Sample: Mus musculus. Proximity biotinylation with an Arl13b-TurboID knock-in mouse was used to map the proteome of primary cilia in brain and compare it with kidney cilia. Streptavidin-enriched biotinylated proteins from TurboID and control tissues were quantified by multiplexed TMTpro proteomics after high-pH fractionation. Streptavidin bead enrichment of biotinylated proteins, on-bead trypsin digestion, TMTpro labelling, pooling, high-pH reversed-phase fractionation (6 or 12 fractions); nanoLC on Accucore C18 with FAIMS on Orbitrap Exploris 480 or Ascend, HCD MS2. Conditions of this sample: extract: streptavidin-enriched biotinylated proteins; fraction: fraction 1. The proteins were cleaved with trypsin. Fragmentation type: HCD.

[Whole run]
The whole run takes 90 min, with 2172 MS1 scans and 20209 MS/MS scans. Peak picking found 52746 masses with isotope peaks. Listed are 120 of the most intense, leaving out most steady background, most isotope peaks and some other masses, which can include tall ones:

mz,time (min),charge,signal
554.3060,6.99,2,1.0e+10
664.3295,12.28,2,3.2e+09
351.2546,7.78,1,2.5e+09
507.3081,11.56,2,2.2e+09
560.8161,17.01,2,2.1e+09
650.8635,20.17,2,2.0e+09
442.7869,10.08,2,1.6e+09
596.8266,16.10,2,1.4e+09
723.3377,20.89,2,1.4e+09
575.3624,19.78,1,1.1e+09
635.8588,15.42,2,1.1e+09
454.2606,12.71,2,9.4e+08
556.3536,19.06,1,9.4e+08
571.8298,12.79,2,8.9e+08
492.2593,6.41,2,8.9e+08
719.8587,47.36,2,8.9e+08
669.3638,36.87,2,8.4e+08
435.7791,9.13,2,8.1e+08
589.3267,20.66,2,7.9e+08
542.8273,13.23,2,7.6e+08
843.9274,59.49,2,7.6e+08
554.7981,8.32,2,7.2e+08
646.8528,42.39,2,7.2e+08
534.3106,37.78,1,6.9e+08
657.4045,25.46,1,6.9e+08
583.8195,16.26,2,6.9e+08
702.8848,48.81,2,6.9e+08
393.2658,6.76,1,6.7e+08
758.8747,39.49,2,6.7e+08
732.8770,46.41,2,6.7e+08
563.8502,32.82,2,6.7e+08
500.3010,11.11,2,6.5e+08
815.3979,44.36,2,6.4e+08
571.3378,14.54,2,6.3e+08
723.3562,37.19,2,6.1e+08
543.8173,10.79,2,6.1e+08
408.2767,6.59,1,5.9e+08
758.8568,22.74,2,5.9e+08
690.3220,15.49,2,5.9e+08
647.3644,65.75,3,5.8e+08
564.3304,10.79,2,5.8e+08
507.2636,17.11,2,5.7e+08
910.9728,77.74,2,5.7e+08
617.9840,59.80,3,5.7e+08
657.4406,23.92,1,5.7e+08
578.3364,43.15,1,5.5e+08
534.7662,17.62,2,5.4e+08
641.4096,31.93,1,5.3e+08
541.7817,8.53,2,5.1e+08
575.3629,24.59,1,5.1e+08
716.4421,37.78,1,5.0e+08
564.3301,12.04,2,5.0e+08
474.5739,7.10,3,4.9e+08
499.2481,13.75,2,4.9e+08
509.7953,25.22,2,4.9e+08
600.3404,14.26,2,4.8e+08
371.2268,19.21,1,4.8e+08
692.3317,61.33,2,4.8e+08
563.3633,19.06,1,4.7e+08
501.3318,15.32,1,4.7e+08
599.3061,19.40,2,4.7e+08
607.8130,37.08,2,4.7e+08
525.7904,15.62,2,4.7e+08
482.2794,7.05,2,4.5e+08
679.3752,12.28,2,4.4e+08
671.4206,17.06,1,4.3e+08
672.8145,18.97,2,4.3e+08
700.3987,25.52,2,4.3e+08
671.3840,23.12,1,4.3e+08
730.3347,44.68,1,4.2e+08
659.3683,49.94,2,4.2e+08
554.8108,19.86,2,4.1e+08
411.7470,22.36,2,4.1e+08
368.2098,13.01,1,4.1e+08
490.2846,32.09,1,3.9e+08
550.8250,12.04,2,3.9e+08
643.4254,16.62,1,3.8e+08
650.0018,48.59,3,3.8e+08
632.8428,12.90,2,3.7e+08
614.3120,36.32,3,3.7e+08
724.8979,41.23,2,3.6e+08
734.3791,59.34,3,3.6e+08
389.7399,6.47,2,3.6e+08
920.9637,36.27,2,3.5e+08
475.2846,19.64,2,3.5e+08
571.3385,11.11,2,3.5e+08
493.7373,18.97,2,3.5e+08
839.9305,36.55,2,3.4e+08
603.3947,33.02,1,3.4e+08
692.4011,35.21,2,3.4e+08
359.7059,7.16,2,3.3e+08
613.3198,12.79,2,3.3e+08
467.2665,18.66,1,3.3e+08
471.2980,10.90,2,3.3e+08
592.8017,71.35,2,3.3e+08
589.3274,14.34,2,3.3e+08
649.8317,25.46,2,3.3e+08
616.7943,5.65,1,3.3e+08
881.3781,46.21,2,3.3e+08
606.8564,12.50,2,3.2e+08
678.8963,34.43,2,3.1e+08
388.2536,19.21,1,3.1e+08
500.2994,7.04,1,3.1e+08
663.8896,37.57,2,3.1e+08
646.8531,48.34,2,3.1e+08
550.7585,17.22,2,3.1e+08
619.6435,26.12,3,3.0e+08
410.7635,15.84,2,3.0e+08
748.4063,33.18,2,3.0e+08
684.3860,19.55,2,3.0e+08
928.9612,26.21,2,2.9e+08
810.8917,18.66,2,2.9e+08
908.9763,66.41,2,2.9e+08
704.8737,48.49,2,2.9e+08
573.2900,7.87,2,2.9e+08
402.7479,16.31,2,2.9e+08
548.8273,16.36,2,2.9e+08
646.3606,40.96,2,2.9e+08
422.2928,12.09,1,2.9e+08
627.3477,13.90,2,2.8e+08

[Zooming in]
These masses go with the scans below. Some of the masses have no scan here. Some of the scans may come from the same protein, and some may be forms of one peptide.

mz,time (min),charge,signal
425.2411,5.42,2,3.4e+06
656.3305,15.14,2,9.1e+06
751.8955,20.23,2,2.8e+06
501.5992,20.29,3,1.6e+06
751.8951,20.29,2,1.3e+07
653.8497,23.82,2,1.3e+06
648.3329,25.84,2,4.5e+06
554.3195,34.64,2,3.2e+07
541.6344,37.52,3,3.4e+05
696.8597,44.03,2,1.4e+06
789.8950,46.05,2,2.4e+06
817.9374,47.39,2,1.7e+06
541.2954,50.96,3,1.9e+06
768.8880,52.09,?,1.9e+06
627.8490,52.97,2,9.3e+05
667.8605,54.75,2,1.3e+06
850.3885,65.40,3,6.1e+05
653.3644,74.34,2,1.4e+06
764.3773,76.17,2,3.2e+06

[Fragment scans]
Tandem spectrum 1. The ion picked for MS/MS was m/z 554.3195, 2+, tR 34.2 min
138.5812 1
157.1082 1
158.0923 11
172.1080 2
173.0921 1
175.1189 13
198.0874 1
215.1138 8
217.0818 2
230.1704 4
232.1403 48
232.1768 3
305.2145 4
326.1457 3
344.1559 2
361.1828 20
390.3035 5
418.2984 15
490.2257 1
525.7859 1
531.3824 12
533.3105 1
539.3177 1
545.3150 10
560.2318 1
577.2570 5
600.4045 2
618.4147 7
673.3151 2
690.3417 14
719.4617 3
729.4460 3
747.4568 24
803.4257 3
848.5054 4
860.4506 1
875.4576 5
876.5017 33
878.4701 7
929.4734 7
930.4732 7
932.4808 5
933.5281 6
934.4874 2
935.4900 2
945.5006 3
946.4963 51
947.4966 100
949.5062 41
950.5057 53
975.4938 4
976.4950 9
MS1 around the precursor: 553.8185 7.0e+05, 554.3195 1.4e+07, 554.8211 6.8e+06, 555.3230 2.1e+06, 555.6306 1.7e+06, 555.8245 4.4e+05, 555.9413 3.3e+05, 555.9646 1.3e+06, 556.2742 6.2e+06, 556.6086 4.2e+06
Suggested sequence: [+304.2071]-ILSEEGR [0.99]
Protein: Voltage-gated potassium channel subunit beta-2 (Kcnab2, P62482)
Explained peaks:
232.1403  y2
876.5017  b5
747.4568  b4
361.1828  y3
418.2984  b1
690.3417  y6
175.1189  y1
531.3824  b2
158.0923  y1-NH3
545.3150  precursor-H2O++
215.1138  y2-NH3
618.4147  b3
933.5281  b6
390.3035  a1
577.2570  y5
848.5054  a5
305.2145  cleaved tag
729.4460  b4-H2O
719.4617  a4
600.4045  b3-H2O
344.1559  y3-NH3
673.3151  y6-NH3
217.0818  internal-SE
560.2318  y5-NH3
490.2257  y4
157.1082  y1-H2O

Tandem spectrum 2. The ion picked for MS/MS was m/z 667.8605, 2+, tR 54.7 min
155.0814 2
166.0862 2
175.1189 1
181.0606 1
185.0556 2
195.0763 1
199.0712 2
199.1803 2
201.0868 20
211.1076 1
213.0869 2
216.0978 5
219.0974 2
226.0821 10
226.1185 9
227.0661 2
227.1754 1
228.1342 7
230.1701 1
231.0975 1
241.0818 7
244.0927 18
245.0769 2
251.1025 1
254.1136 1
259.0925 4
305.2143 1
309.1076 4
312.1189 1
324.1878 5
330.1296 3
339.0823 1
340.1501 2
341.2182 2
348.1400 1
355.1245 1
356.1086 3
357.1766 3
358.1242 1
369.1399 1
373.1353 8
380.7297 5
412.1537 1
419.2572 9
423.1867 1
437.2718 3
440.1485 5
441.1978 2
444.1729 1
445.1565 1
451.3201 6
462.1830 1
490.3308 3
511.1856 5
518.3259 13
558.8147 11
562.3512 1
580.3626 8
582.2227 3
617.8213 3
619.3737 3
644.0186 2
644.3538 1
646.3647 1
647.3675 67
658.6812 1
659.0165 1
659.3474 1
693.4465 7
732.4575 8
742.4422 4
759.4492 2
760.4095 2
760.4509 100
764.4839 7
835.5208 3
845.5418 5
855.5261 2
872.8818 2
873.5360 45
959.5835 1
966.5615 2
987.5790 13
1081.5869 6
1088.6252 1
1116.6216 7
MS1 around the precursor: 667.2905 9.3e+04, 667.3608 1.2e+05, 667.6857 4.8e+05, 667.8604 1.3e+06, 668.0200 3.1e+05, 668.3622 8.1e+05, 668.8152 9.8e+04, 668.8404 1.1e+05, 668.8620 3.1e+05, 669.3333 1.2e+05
Suggested sequence: [+304.2071]-NVELINEEA [0.99]
Protein: Importin subunit alpha-7 (Kpna6, O35345)
Explained peaks:
760.4509  b4
647.3675  b3
873.5360  b5
201.0868  y2-H2O
244.0927  internal-NE
518.3259  b2
987.5790  b6
226.0821  internal-NE-H2O
419.2572  b1
373.1353  internal-NEE
732.4575  a4
1116.6216  b7
241.0818  internal-EE-H2O
228.1342  internal-IN
216.0978  internal-NE-CO
845.5418  a5
742.4422  b4-H2O
259.0925  internal-EE
619.3737  a3
357.1766  internal-INE
490.3308  a2
330.1296  y3-H2O
219.0974  y2
855.5261  b5-H2O
199.1803  internal-LI-CO
341.2182  internal-LIN
1088.6252  a7
959.5835  a6
462.1830  y4
355.1245  internal-NEE-H2O
231.0975  internal-EE-CO
305.2143  cleaved tag
444.1729  y4-H2O
227.1754  internal-LI
348.1400  y3
445.1565  y4-NH3
659.3474  precursor-NH3++

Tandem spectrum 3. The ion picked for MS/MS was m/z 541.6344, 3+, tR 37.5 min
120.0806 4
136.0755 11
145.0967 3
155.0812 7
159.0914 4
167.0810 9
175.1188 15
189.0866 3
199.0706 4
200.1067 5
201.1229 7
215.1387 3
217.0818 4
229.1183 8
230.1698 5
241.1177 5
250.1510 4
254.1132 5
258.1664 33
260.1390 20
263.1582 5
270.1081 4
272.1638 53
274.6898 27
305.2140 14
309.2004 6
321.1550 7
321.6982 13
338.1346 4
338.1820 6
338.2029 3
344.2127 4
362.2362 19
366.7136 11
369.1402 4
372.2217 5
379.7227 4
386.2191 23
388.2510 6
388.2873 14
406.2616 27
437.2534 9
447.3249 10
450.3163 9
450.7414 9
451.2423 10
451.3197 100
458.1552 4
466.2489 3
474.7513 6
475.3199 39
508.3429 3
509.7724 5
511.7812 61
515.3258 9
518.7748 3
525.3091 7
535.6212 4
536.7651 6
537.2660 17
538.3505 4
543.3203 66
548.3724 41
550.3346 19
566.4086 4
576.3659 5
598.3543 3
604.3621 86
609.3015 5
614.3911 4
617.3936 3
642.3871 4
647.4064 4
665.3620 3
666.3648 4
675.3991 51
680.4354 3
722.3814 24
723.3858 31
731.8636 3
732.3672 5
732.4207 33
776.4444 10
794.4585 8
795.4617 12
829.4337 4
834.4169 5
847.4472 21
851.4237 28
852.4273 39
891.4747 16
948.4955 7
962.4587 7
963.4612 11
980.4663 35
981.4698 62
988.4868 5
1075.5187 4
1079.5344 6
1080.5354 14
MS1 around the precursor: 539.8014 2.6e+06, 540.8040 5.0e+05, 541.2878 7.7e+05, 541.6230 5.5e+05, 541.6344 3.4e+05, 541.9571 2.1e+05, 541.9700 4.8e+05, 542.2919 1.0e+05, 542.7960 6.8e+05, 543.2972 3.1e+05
Suggested sequence: [+304.2071]-GLEATDDS[-18.0106]PK[+304.2071] [0.65]; [+304.2071]-GLEATDD[-18.0106]SPK[+304.2071] [0.25]
The site of the modification is ambiguous.
Protein: Alanine--tRNA ligase, cytoplasmic (Aars1, Q8BGQ7)
Explained peaks under the best match:
451.3197  y1
604.3621  b3
675.3991  b4
548.3724  y2
475.3199  b2
732.4207  y4
274.6898  y2++
847.4472  y5
362.2362  b1
891.4747  b6
305.2140  cleaved tag
366.7136  y4++
776.4444  b5
447.3249  a2
948.4955  y6
309.2004  y3++
474.7513  y6++
988.4868  b7-H2O
576.3659  a3
829.4337  y5-H2O
1075.5187  b8
647.4064  a4
617.3936  y3

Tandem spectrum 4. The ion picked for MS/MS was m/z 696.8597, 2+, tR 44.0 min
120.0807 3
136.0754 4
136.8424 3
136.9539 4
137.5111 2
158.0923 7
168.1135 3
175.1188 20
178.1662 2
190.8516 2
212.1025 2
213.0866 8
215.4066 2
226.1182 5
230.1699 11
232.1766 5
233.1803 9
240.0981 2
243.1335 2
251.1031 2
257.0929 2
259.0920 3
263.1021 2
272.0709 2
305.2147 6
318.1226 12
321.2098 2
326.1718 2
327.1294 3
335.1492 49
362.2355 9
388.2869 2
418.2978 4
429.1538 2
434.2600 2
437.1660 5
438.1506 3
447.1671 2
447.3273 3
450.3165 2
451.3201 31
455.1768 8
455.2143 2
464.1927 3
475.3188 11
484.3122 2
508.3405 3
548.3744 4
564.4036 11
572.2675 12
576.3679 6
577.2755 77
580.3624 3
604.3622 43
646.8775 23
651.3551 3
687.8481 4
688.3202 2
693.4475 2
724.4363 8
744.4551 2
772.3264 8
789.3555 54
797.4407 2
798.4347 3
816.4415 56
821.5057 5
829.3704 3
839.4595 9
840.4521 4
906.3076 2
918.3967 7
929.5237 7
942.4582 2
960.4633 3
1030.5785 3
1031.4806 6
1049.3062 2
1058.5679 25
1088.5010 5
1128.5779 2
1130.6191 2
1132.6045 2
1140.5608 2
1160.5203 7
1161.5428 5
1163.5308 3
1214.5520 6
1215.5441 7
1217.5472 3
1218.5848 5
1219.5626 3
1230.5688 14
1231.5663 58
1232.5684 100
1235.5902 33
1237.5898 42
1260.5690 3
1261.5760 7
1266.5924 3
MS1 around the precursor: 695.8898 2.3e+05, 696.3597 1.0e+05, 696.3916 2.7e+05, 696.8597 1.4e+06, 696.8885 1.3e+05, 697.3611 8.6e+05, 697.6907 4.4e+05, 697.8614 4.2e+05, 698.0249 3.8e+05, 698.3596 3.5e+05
Suggested sequence: [+304.2071]-GLEPDLEC[+57.0215]R [0.99]
Protein: Alanine--tRNA ligase, cytoplasmic (Aars1, Q8BGQ7)
Explained peaks:
577.2755  y4
816.4415  b5
789.3555  y6
335.1492  y2
604.3622  b3
1058.5679  b7
175.1188  y1
318.1226  y2-NH3
475.3188  b2
362.2355  b1
772.3264  y6-NH3
213.0866  internal-PD
158.0923  y1-NH3
929.5237  b6
918.3967  y7
1031.4806  y8
305.2147  cleaved tag
576.3679  a3
687.8481  precursor-H2O++
1030.5785  a7
447.3273  a2
464.1927  y3
798.4347  b5-H2O
455.2143  internal-LEPD
326.1718  internal-PDL
243.1335  internal-LE
447.1671  y3-NH3

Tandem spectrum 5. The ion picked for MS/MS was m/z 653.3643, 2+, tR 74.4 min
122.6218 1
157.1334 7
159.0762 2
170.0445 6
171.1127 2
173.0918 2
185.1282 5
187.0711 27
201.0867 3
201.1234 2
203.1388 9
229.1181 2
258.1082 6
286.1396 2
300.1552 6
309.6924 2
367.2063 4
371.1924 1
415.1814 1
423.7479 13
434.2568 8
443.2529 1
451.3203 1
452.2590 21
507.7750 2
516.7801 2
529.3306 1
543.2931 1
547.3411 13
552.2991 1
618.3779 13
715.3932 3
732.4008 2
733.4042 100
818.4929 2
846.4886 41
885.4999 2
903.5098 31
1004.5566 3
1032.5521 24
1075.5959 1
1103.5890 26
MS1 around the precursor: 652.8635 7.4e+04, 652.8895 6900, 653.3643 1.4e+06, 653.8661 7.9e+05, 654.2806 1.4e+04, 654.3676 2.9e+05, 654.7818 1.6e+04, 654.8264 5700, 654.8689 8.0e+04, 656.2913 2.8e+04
Suggested sequence: [+304.2071]-EIADLGEALA [0.99]
Protein: Alanine--tRNA ligase, cytoplasmic (Aars1, Q8BGQ7)
Explained peaks:
733.4042  b4
846.4886  b5
903.5098  b6
187.0711  internal-AD
1103.5890  b8
1032.5521  b7
618.3779  b3
547.3411  b2
203.1388  y2
434.2568  b1
300.1552  internal-IAD
258.1082  internal-GEA
185.1282  y2-H2O
1004.5566  a7
715.3932  b4-H2O
201.0867  internal-EA
885.4999  b6-H2O
159.0762  internal-AD-CO
286.1396  internal-DLG
229.1181  internal-DL
201.1234  internal-DL-CO
171.1127  internal-LG
818.4929  a5
173.0918  internal-EA-CO
1075.5959  a8
529.3306  b2-H2O
371.1924  internal-LGEA
415.1814  internal-DLGE

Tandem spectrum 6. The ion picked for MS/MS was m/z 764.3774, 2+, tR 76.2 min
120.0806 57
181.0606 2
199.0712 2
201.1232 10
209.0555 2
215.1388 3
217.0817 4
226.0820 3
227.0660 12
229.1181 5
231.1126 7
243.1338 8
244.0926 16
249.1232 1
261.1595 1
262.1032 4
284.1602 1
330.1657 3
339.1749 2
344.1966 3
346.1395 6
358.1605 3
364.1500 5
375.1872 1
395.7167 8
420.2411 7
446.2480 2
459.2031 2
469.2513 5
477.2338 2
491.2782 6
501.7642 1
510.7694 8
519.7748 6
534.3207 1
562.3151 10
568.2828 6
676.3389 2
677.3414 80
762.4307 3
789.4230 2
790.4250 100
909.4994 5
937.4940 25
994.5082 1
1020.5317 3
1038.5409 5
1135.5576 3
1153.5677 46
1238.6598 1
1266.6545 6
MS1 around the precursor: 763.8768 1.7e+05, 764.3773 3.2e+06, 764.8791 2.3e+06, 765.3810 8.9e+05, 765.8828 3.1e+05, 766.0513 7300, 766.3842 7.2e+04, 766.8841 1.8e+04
Suggested sequence: [+304.2071]-DAADLFTDLEN [0.99]
Protein: Gamma-tubulin complex component 3 (Tubgcp3, P58854)
Explained peaks:
790.4250  b5
677.3414  b4
120.0806  imm F
1153.5677  b8
937.4940  b6
244.0926  y2-H2O
201.1232  internal-DL-CO
562.3151  b3
243.1338  internal-LE
231.1126  internal-FT-H2O
420.2411  b1
1266.6545  b9
346.1395  internal-FTD-H2O
491.2782  b2
229.1181  internal-DL
1038.5409  b7
364.1500  internal-FTD
909.4994  a6
217.0817  internal-TD
262.1032  y2
1020.5317  b7-H2O
358.1605  y3-NH3
330.1657  internal-TDL
1135.5576  b8-H2O
762.4307  a5
215.1388  internal-LE-CO
199.0712  internal-TD-H2O
477.2338  internal-DLFT
249.1232  internal-FT
375.1872  y3
1238.6598  a9
261.1595  internal-LF
534.3207  a3

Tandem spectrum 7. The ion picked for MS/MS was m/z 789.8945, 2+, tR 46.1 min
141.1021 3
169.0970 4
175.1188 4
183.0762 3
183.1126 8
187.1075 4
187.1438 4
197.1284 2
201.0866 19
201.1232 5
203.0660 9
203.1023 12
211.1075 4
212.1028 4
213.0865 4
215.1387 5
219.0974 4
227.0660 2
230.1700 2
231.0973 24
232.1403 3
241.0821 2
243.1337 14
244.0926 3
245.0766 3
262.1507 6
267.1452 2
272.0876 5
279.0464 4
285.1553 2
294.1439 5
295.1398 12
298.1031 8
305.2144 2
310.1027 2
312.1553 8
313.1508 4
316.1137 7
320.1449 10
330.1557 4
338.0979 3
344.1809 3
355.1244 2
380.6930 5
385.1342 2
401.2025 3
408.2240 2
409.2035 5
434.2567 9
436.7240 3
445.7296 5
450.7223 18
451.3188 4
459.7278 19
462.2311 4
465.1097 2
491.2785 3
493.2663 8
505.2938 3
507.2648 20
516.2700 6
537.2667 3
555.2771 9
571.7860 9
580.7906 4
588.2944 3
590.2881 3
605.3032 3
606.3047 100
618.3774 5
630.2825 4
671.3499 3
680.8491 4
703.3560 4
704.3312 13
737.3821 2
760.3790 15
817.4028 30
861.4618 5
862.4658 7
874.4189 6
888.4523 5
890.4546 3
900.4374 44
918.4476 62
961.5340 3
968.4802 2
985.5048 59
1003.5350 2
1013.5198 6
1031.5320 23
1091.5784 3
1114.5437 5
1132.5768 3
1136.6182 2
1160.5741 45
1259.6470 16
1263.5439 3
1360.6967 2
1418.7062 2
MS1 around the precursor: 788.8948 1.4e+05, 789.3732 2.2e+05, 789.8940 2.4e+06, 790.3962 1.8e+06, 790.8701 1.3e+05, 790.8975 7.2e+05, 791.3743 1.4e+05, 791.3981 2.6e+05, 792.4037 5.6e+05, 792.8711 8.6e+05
Suggested sequence: [+304.2071]-EGDPGGTLEVTEA [0.99]
Protein: Gamma-tubulin complex component 3 (Tubgcp3, P58854)
Explained peaks:
606.3047  b3
918.4476  b7
1160.5741  b9
900.4374  b7-H2O
817.4028  b6
231.0973  internal-TE
1031.5320  b8
201.0866  y2-H2O
1259.6470  b10
760.3790  b5
243.1337  internal-LE
203.1023  internal-TE-CO
320.1449  y3
555.2771  internal-PGGTLE
434.2567  b1
183.1126  internal-VT-H2O
1013.5198  b8-H2O
201.1232  internal-VT
215.1387  internal-TL
212.1028  internal-PGG
213.0865  internal-DP
313.1508  internal-PGGT
703.3560  b4
219.0974  y2
187.1438  internal-TL-CO
344.1809  internal-TLE
890.4546  a7
1132.5768  a9
401.2025  y4-H2O
491.2785  b2
588.2944  b3-H2O
197.1284  internal-TL-H2O
1003.5350  a8
305.2144  cleaved tag
1360.6967  b11

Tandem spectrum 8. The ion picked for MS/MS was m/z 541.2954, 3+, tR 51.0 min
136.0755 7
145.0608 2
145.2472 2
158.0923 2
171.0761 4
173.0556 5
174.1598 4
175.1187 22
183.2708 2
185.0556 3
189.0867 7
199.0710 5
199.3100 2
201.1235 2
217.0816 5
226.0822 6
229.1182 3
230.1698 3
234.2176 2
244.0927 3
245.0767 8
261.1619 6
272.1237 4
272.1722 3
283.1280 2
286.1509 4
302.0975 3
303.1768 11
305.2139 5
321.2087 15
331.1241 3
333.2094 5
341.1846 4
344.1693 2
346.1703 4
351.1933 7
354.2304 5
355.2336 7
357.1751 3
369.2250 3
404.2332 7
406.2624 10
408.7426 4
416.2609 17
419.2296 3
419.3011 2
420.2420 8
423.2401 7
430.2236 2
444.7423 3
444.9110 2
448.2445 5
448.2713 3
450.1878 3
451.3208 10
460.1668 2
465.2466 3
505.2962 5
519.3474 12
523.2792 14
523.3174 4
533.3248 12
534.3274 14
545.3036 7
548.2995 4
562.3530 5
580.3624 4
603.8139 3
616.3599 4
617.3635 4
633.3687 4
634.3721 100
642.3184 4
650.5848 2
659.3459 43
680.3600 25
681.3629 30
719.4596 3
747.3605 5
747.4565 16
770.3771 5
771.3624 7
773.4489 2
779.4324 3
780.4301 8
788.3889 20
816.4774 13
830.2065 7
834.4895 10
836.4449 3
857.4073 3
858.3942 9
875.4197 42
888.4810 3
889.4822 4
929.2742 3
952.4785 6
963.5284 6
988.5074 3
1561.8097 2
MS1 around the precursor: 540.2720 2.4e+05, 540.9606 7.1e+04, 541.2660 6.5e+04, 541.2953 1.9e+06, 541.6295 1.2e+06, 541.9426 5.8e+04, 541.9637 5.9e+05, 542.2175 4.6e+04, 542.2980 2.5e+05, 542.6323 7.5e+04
Suggested sequence: [+304.2071]-TLDISENEIQR [0.99]
Protein: E3 ubiquitin-protein ligase LRSAM1 (Lrsam1, Q80ZI6)
Explained peaks:
634.3721  b3
659.3459  y5
875.4197  y7
175.1187  y1
788.3889  y6
416.2609  y3
747.4565  b4
816.4774  b5-H2O
519.3474  b2
303.1768  y2
834.4895  b5
406.2624  b1
858.3942  y7-NH3
771.3624  y6-NH3
545.3036  y4
189.0867  internal-SE-CO
963.5284  b6
226.0822  internal-EN-H2O
770.3771  y6-H2O
217.0816  internal-SE
305.2139  cleaved tag
199.0710  internal-SE-H2O
286.1509  y2-NH3
616.3599  b3-H2O
642.3184  y5-NH3
229.1182  internal-LD
244.0927  internal-EN
331.1241  internal-SEN
857.4073  y7-H2O
719.4596  a4
357.1751  internal-NEI
988.5074  y8
460.1668  internal-SENE
201.1235  internal-IS
158.0923  y1-NH3

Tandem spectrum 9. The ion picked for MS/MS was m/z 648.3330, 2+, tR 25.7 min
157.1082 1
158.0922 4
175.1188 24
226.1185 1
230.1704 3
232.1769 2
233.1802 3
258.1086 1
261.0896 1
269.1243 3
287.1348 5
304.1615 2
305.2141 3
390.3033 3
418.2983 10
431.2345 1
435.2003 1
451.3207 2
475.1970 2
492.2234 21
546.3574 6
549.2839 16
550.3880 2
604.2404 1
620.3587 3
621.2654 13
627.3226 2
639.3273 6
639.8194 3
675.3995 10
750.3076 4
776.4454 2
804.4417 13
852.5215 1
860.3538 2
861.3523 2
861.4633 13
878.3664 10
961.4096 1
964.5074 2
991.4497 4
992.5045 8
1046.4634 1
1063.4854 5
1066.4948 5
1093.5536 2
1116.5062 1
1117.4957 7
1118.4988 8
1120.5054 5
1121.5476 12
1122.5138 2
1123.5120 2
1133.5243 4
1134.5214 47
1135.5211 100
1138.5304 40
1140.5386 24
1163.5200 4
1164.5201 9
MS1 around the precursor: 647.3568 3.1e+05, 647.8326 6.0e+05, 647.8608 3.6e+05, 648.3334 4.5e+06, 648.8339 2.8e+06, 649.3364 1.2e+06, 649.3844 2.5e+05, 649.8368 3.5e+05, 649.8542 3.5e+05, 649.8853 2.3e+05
Suggested sequence: [+304.2071]-LQEEGMER [0.99]
Protein: E3 ubiquitin-protein ligase LRSAM1 (Lrsam1, Q80ZI6)
Explained peaks:
175.1188  y1
492.2234  y4
621.2654  y5
804.4417  b4
861.4633  b5
1121.5476  b7
418.2983  b1
878.3664  y7
675.3995  b3
992.5045  b6
546.3574  b2
639.3273  precursor-H2O++
287.1348  y2-NH3
750.3076  y6
158.0922  y1-NH3
305.2141  cleaved tag
390.3033  a1
639.8194  precursor-NH3++
964.5074  a6
776.4454  a4
475.1970  y4-NH3
861.3523  y7-H2O M+1
1093.5536  a7
860.3538  y7-H2O
304.1615  y2
435.2003  y3
604.2404  y5-NH3
157.1082  y1-H2O

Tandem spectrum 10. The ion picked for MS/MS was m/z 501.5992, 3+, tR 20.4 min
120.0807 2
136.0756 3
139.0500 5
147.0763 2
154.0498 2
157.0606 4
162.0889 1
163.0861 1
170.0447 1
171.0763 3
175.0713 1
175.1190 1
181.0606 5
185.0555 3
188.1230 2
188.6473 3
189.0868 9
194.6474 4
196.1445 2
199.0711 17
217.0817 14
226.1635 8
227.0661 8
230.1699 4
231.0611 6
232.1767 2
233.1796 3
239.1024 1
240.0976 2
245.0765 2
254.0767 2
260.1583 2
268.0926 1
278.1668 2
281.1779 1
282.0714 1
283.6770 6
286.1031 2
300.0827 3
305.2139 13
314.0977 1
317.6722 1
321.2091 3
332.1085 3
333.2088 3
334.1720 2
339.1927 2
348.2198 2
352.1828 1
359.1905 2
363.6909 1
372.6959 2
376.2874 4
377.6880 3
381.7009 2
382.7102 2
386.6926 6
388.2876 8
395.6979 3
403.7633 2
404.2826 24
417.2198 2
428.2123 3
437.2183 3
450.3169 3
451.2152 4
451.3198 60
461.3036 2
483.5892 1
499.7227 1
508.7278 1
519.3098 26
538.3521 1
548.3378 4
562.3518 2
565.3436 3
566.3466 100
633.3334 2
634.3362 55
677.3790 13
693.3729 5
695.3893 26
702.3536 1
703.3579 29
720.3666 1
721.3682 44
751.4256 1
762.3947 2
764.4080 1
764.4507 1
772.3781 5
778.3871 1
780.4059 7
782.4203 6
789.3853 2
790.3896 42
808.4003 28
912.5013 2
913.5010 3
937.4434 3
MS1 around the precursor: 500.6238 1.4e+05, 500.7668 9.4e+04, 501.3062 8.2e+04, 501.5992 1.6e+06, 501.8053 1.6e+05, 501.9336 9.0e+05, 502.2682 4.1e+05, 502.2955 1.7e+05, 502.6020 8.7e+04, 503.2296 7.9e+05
Suggested sequence: [+304.2071]-VDDSSEDK[+304.2071] [0.99]
Protein: Alanine--tRNA ligase, cytoplasmic (Aars1, Q8BGQ7)
Explained peaks:
566.3466  y2
451.3198  y1
634.3362  b3
721.3682  b4
790.3896  b5-H2O
703.3579  b4-H2O
808.4003  b5
519.3098  b2
695.3893  y3
404.2826  b1
199.0711  internal-SE-H2O
217.0817  internal-SE
677.3790  y3-H2O
305.2139  cleaved tag
189.0868  internal-SE-CO
227.0661  internal-ED-H2O
226.1635  y1++
780.4059  a5
782.4203  y4
283.6770  y2++
231.0611  internal-DD
693.3729  a4
548.3378  y2-H2O
376.2874  a1
157.0606  internal-SS-H2O
332.1085  internal-SED
937.4434  b6
339.1927  y3-H2O++
245.0765  internal-ED
147.0763  internal-SS-CO
382.7102  y4-H2O++
764.4080  y4-H2O
314.0977  internal-SED-H2O
175.0713  internal-SS

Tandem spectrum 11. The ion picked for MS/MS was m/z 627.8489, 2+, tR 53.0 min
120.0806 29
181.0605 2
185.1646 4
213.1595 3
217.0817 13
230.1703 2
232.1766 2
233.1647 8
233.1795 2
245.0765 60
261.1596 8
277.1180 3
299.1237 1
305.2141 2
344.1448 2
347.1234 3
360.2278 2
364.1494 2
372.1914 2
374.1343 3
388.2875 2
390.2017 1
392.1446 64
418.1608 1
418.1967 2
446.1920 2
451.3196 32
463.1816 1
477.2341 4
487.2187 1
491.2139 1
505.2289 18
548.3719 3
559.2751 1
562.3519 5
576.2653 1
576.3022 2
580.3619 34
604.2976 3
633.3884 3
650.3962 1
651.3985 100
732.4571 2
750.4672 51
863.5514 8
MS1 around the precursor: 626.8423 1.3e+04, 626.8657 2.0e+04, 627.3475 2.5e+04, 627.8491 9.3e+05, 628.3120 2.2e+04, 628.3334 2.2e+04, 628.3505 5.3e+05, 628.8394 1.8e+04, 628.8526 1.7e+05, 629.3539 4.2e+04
Suggested sequence: DEFLVAEK[+304.2071] [0.99]
Protein: Gamma-tubulin complex component 3 (Tubgcp3, P58854)
Explained peaks:
651.3985  y3
392.1446  b3
245.0765  b2
750.4672  y4
580.3619  y2
451.3196  y1
120.0806  imm F
505.2289  b4
217.0817  a2
863.5514  y5
233.1647  internal-FL-CO
261.1596  internal-FL
562.3519  y2-H2O
185.1646  internal-LV-CO
477.2341  a4
213.1595  internal-LV
604.2976  b5
374.1343  b3-H2O
277.1180  internal-EF
633.3884  y3-H2O
364.1494  a3
305.2141  cleaved tag
576.3022  a5
372.1914  internal-EFL-H2O
360.2278  internal-FLV
732.4571  y4-H2O
390.2017  internal-EFL
487.2187  b4-H2O

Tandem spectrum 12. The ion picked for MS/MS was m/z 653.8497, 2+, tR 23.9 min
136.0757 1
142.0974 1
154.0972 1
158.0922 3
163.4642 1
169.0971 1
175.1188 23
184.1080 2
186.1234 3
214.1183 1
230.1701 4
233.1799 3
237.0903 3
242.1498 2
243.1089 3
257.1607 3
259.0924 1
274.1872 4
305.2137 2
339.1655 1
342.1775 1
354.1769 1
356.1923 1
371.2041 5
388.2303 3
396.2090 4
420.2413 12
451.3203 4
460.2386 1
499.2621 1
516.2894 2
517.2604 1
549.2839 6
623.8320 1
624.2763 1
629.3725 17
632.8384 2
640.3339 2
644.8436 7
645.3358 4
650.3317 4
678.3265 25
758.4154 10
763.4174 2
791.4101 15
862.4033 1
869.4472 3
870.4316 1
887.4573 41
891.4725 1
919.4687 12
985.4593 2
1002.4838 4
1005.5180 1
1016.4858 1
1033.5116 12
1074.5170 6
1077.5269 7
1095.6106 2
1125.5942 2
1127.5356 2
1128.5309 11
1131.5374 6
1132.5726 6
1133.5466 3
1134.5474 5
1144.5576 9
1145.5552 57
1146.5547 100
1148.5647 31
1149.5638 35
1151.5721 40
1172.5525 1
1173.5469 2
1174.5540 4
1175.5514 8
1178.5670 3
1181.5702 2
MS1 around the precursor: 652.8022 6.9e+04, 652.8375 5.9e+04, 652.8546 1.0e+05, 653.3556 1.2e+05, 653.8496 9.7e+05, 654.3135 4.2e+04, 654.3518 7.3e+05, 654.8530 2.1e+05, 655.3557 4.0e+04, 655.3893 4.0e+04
Suggested sequence: [+304.2071]-DEELQNVR [0.99]
Protein: GRIP1-associated protein 1 (Gripap1, Q8VD04)
Explained peaks:
887.4573  y7
678.3265  b3
175.1188  y1
629.3725  y5
791.4101  b4
420.2413  b1
1033.5116  b6
919.4687  b5
758.4154  y6
644.8436  precursor-H2O++
1132.5726  b7
549.2839  b2
371.2041  y3-NH3
645.3358  precursor-NH3++
274.1872  y2
650.3317  a3
257.1607  y2-NH3
158.0922  y1-NH3
388.2303  y3
869.4472  y7-H2O
516.2894  y4
305.2137  cleaved tag
763.4174  a4
1005.5180  a6
356.1923  internal-LQN
499.2621  y4-NH3
1016.4858  b6-NH3
891.4725  a5
870.4316  y7-NH3
342.1775  internal-QNV

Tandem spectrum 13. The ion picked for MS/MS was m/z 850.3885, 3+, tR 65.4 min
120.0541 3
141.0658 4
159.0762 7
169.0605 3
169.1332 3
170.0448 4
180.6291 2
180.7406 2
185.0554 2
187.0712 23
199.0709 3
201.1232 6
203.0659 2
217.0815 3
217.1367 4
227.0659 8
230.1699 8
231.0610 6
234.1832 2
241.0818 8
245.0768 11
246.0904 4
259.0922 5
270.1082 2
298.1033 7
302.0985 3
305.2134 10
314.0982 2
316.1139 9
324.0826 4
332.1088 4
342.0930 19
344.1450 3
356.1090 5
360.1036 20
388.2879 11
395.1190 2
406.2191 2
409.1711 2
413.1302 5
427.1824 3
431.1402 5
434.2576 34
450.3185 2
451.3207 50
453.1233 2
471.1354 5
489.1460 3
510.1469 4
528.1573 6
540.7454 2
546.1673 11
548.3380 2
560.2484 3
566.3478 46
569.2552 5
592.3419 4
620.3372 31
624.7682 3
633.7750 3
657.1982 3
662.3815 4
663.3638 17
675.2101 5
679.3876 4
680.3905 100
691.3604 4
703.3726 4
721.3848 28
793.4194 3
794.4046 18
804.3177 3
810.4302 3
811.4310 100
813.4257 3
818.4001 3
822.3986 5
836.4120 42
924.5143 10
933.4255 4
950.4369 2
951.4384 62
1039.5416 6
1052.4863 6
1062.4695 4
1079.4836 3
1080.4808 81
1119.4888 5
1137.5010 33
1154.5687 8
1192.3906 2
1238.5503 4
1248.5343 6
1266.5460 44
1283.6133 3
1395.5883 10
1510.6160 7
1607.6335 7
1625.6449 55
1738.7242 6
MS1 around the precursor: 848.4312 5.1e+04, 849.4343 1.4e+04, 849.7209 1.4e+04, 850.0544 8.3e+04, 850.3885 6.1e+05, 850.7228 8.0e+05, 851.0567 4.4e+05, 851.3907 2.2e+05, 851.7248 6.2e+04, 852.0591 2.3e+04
Suggested sequence: [+304.2071]-EWTDDEGEEDDIMNDK[+304.2071] [0.99]
Protein: Testican-3 (Spock3, Q8BKV0)
Explained peaks:
811.4310  y4
680.3905  y3
1080.4808  b6
951.4384  b5
1625.6449  b11
451.3207  y1
566.3478  y2
1266.5460  b8
836.4120  b4
434.2576  b1
1137.5010  b7
620.3372  b2
721.3848  b3
187.0712  internal-EG
360.1036  internal-DDE
342.0930  internal-DDE-H2O
794.4046  y4-NH3
663.3638  y3-NH3
245.0768  internal-DE
924.5143  y5
1395.5883  b9
305.2134  cleaved tag
316.1139  internal-EGE
1154.5687  y7
227.0659  internal-DE-H2O
241.0818  internal-EE-H2O
1510.6160  b10
159.0762  internal-EG-CO
298.1033  internal-EGE-H2O
1607.6335  b11-H2O
1052.4863  a6
231.0610  internal-DD
1248.5343  b8-H2O
1039.5416  y6
1738.7242  b12
1119.4888  b7-H2O
259.0922  internal-EE
431.1402  internal-DEGE
703.3726  b3-H2O
1062.4695  b6-H2O
1238.5503  a8
246.0904  internal-MN
592.3419  a2
933.4255  b5-H2O
662.3815  y3-H2O
332.1088  internal-TDD
793.4194  y4-H2O
217.0815  internal-TD
818.4001  b4-H2O
489.1460  internal-EEDD
302.0985  internal-DEG
1283.6133  y8
169.0605  internal-EG-H2O
199.0709  internal-TD-H2O
344.1450  internal-DDI
548.3380  y2-H2O
314.0982  internal-TDD-H2O
406.2191  y4++
203.0659  internal-DD-CO

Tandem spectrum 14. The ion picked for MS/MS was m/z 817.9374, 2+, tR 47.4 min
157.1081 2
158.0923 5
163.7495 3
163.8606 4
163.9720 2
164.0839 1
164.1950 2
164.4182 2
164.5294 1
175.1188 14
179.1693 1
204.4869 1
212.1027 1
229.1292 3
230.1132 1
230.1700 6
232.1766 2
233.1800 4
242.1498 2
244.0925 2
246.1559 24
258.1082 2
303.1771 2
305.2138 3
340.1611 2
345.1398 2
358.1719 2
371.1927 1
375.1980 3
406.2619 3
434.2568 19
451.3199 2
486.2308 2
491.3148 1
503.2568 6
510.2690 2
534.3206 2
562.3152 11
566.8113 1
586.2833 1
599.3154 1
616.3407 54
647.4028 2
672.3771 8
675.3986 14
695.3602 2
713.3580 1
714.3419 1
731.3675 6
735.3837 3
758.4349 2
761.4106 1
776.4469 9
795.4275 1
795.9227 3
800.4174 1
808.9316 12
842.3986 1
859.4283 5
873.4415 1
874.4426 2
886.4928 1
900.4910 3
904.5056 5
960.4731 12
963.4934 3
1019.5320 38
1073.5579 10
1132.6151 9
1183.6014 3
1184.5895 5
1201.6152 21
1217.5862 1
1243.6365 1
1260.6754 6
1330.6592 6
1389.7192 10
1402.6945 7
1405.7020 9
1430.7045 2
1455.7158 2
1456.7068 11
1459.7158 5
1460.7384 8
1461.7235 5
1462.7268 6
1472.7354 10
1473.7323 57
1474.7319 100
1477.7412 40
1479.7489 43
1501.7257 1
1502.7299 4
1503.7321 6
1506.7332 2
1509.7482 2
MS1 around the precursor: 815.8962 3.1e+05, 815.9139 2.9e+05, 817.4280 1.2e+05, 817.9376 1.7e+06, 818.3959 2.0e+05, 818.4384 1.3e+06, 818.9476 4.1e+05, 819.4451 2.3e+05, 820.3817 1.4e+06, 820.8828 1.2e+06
Suggested sequence: [+304.2071]-EQLTQDLQEAR [0.99]
Protein: GRIP1-associated protein 1 (Gripap1, Q8VD04)
Explained peaks:
616.3407  y5
1019.5320  b6
246.1559  y2
1201.6152  y10
434.2568  b1
175.1188  y1
675.3986  b3
808.9316  precursor-H2O++
960.4731  y8
562.3152  b2
1389.7192  b9
1073.5579  y9
776.4469  b4
1132.6151  b7
503.2568  y4
1260.6754  b8
731.3675  y6
904.5056  b5
859.4283  y7
1184.5895  y10-NH3
158.0923  y1-NH3
229.1292  y2-NH3
406.2619  a1
305.2138  cleaved tag
1183.6014  y10-H2O
375.1980  y3
345.1398  internal-TQD
647.4028  a3
258.1082  internal-QE
534.3206  a2
486.2308  y4-NH3
244.0925  internal-QD
242.1498  internal-QL
758.4349  b4-H2O
358.1719  y3-NH3
157.1081  y1-H2O
714.3419  y6-NH3
230.1132  internal-TQ
842.3986  y7-NH3
1243.6365  b8-NH3
599.3154  y5-NH3
713.3580  y6-H2O
886.4928  b5-H2O
371.1927  internal-LQE
212.1027  internal-TQ-H2O

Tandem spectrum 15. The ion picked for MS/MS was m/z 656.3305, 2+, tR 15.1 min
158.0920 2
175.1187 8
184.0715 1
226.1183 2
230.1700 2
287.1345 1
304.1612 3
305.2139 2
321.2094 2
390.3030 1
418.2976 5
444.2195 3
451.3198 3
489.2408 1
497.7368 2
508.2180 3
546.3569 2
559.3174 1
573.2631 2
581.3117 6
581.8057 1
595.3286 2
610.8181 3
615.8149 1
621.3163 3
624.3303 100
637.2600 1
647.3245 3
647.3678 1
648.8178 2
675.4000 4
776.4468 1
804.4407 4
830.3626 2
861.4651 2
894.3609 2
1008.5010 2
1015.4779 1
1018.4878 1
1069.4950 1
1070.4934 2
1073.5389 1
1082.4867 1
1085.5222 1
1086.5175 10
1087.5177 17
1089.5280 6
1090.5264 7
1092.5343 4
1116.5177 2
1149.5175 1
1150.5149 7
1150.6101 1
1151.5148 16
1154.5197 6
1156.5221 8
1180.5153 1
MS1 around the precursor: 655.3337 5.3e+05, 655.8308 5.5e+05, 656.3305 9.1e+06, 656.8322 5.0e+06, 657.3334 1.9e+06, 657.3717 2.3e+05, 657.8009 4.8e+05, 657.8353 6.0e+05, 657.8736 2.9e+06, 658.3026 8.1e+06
Relative to scan 9, this peptide measures about 16.00 Da heavier. The peaks in common include that scan's b1, b2, b3, b4, b5, y1 and y2. Shifted by that mass: scan 9's b6 to 1008.5010, y4 to 508.2180, y5 to 637.2600, y7 to 894.3609.
Suggested sequence: [+304.2071]-LQEEGM[+15.9949]ER [0.99]
Protein: E3 ubiquitin-protein ligase LRSAM1 (Lrsam1, Q80ZI6)
Explained peaks:
624.3303  precursor-CH4SO++
175.1187  y1
418.2976  b1
804.4407  b4
675.4000  b3
444.2195  y4-CH4SO
304.1612  y2
647.3245  precursor-H2O++
508.2180  y4
1008.5010  b6
861.4651  b5
830.3626  y7-CH4SO
305.2139  cleaved tag
546.3569  b2
573.2631  y5-CH4SO
158.0920  y1-NH3
894.3609  y7
637.2600  y5
776.4468  a4
390.3030  a1
287.1345  y2-NH3
1073.5389  b7-CH4SO

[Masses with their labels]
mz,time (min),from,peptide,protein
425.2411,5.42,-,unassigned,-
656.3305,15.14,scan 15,[+304.2071]-LQEEGM[+15.9949]ER,Lrsam1
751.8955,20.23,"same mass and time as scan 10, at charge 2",[+304.2071]-VDDSSEDK[+304.2071],Aars1
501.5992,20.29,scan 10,[+304.2071]-VDDSSEDK[+304.2071],Aars1
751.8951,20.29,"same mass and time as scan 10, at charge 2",[+304.2071]-VDDSSEDK[+304.2071],Aars1
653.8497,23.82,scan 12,[+304.2071]-DEELQNVR,Gripap1
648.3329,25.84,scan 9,[+304.2071]-LQEEGMER,Lrsam1
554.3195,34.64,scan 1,[+304.2071]-ILSEEGR,Kcnab2
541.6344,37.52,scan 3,[+304.2071]-GLEATDDS[-18.0106]PK[+304.2071] (site uncertain),Aars1
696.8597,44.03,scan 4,[+304.2071]-GLEPDLEC[+57.0215]R,Aars1
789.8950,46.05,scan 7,[+304.2071]-EGDPGGTLEVTEA,Tubgcp3
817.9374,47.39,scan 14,[+304.2071]-EQLTQDLQEAR,Gripap1
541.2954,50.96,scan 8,[+304.2071]-TLDISENEIQR,Lrsam1
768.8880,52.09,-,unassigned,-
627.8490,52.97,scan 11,DEFLVAEK[+304.2071],Tubgcp3
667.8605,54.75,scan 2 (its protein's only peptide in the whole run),[+304.2071]-NVELINEEA,Kpna6 (rests on one peptide)
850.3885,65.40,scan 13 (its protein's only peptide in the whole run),[+304.2071]-EWTDDEGEEDDIMNDK[+304.2071],Spock3 (rests on one peptide)
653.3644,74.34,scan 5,[+304.2071]-EIADLGEALA,Aars1
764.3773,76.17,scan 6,[+304.2071]-DAADLFTDLEN,Tubgcp3

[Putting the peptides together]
- Scans 3, 4, 5 and 10: 4 peptides of Alanine--tRNA ligase, cytoplasmic (Aars1, Q8BGQ7). These scans cover residues 145-153, 477-486, 551-558 and 794-803 of its 968 residues.
- Scans 6, 7 and 11: 3 peptides of Gamma-tubulin complex component 3 (Tubgcp3, P58854). These scans cover residues 50-57, 234-246 and 516-526 of its 905 residues.
- Scans 8, 9 and 15: 2 peptides of E3 ubiquitin-protein ligase LRSAM1 (Lrsam1, Q80ZI6). These scans cover residues 154-164 and 565-572 of its 727 residues.
- Scans 12 and 14: 2 peptides of GRIP1-associated protein 1 (Gripap1, Q8VD04). These scans cover residues 378-388 and 527-534 of its 806 residues.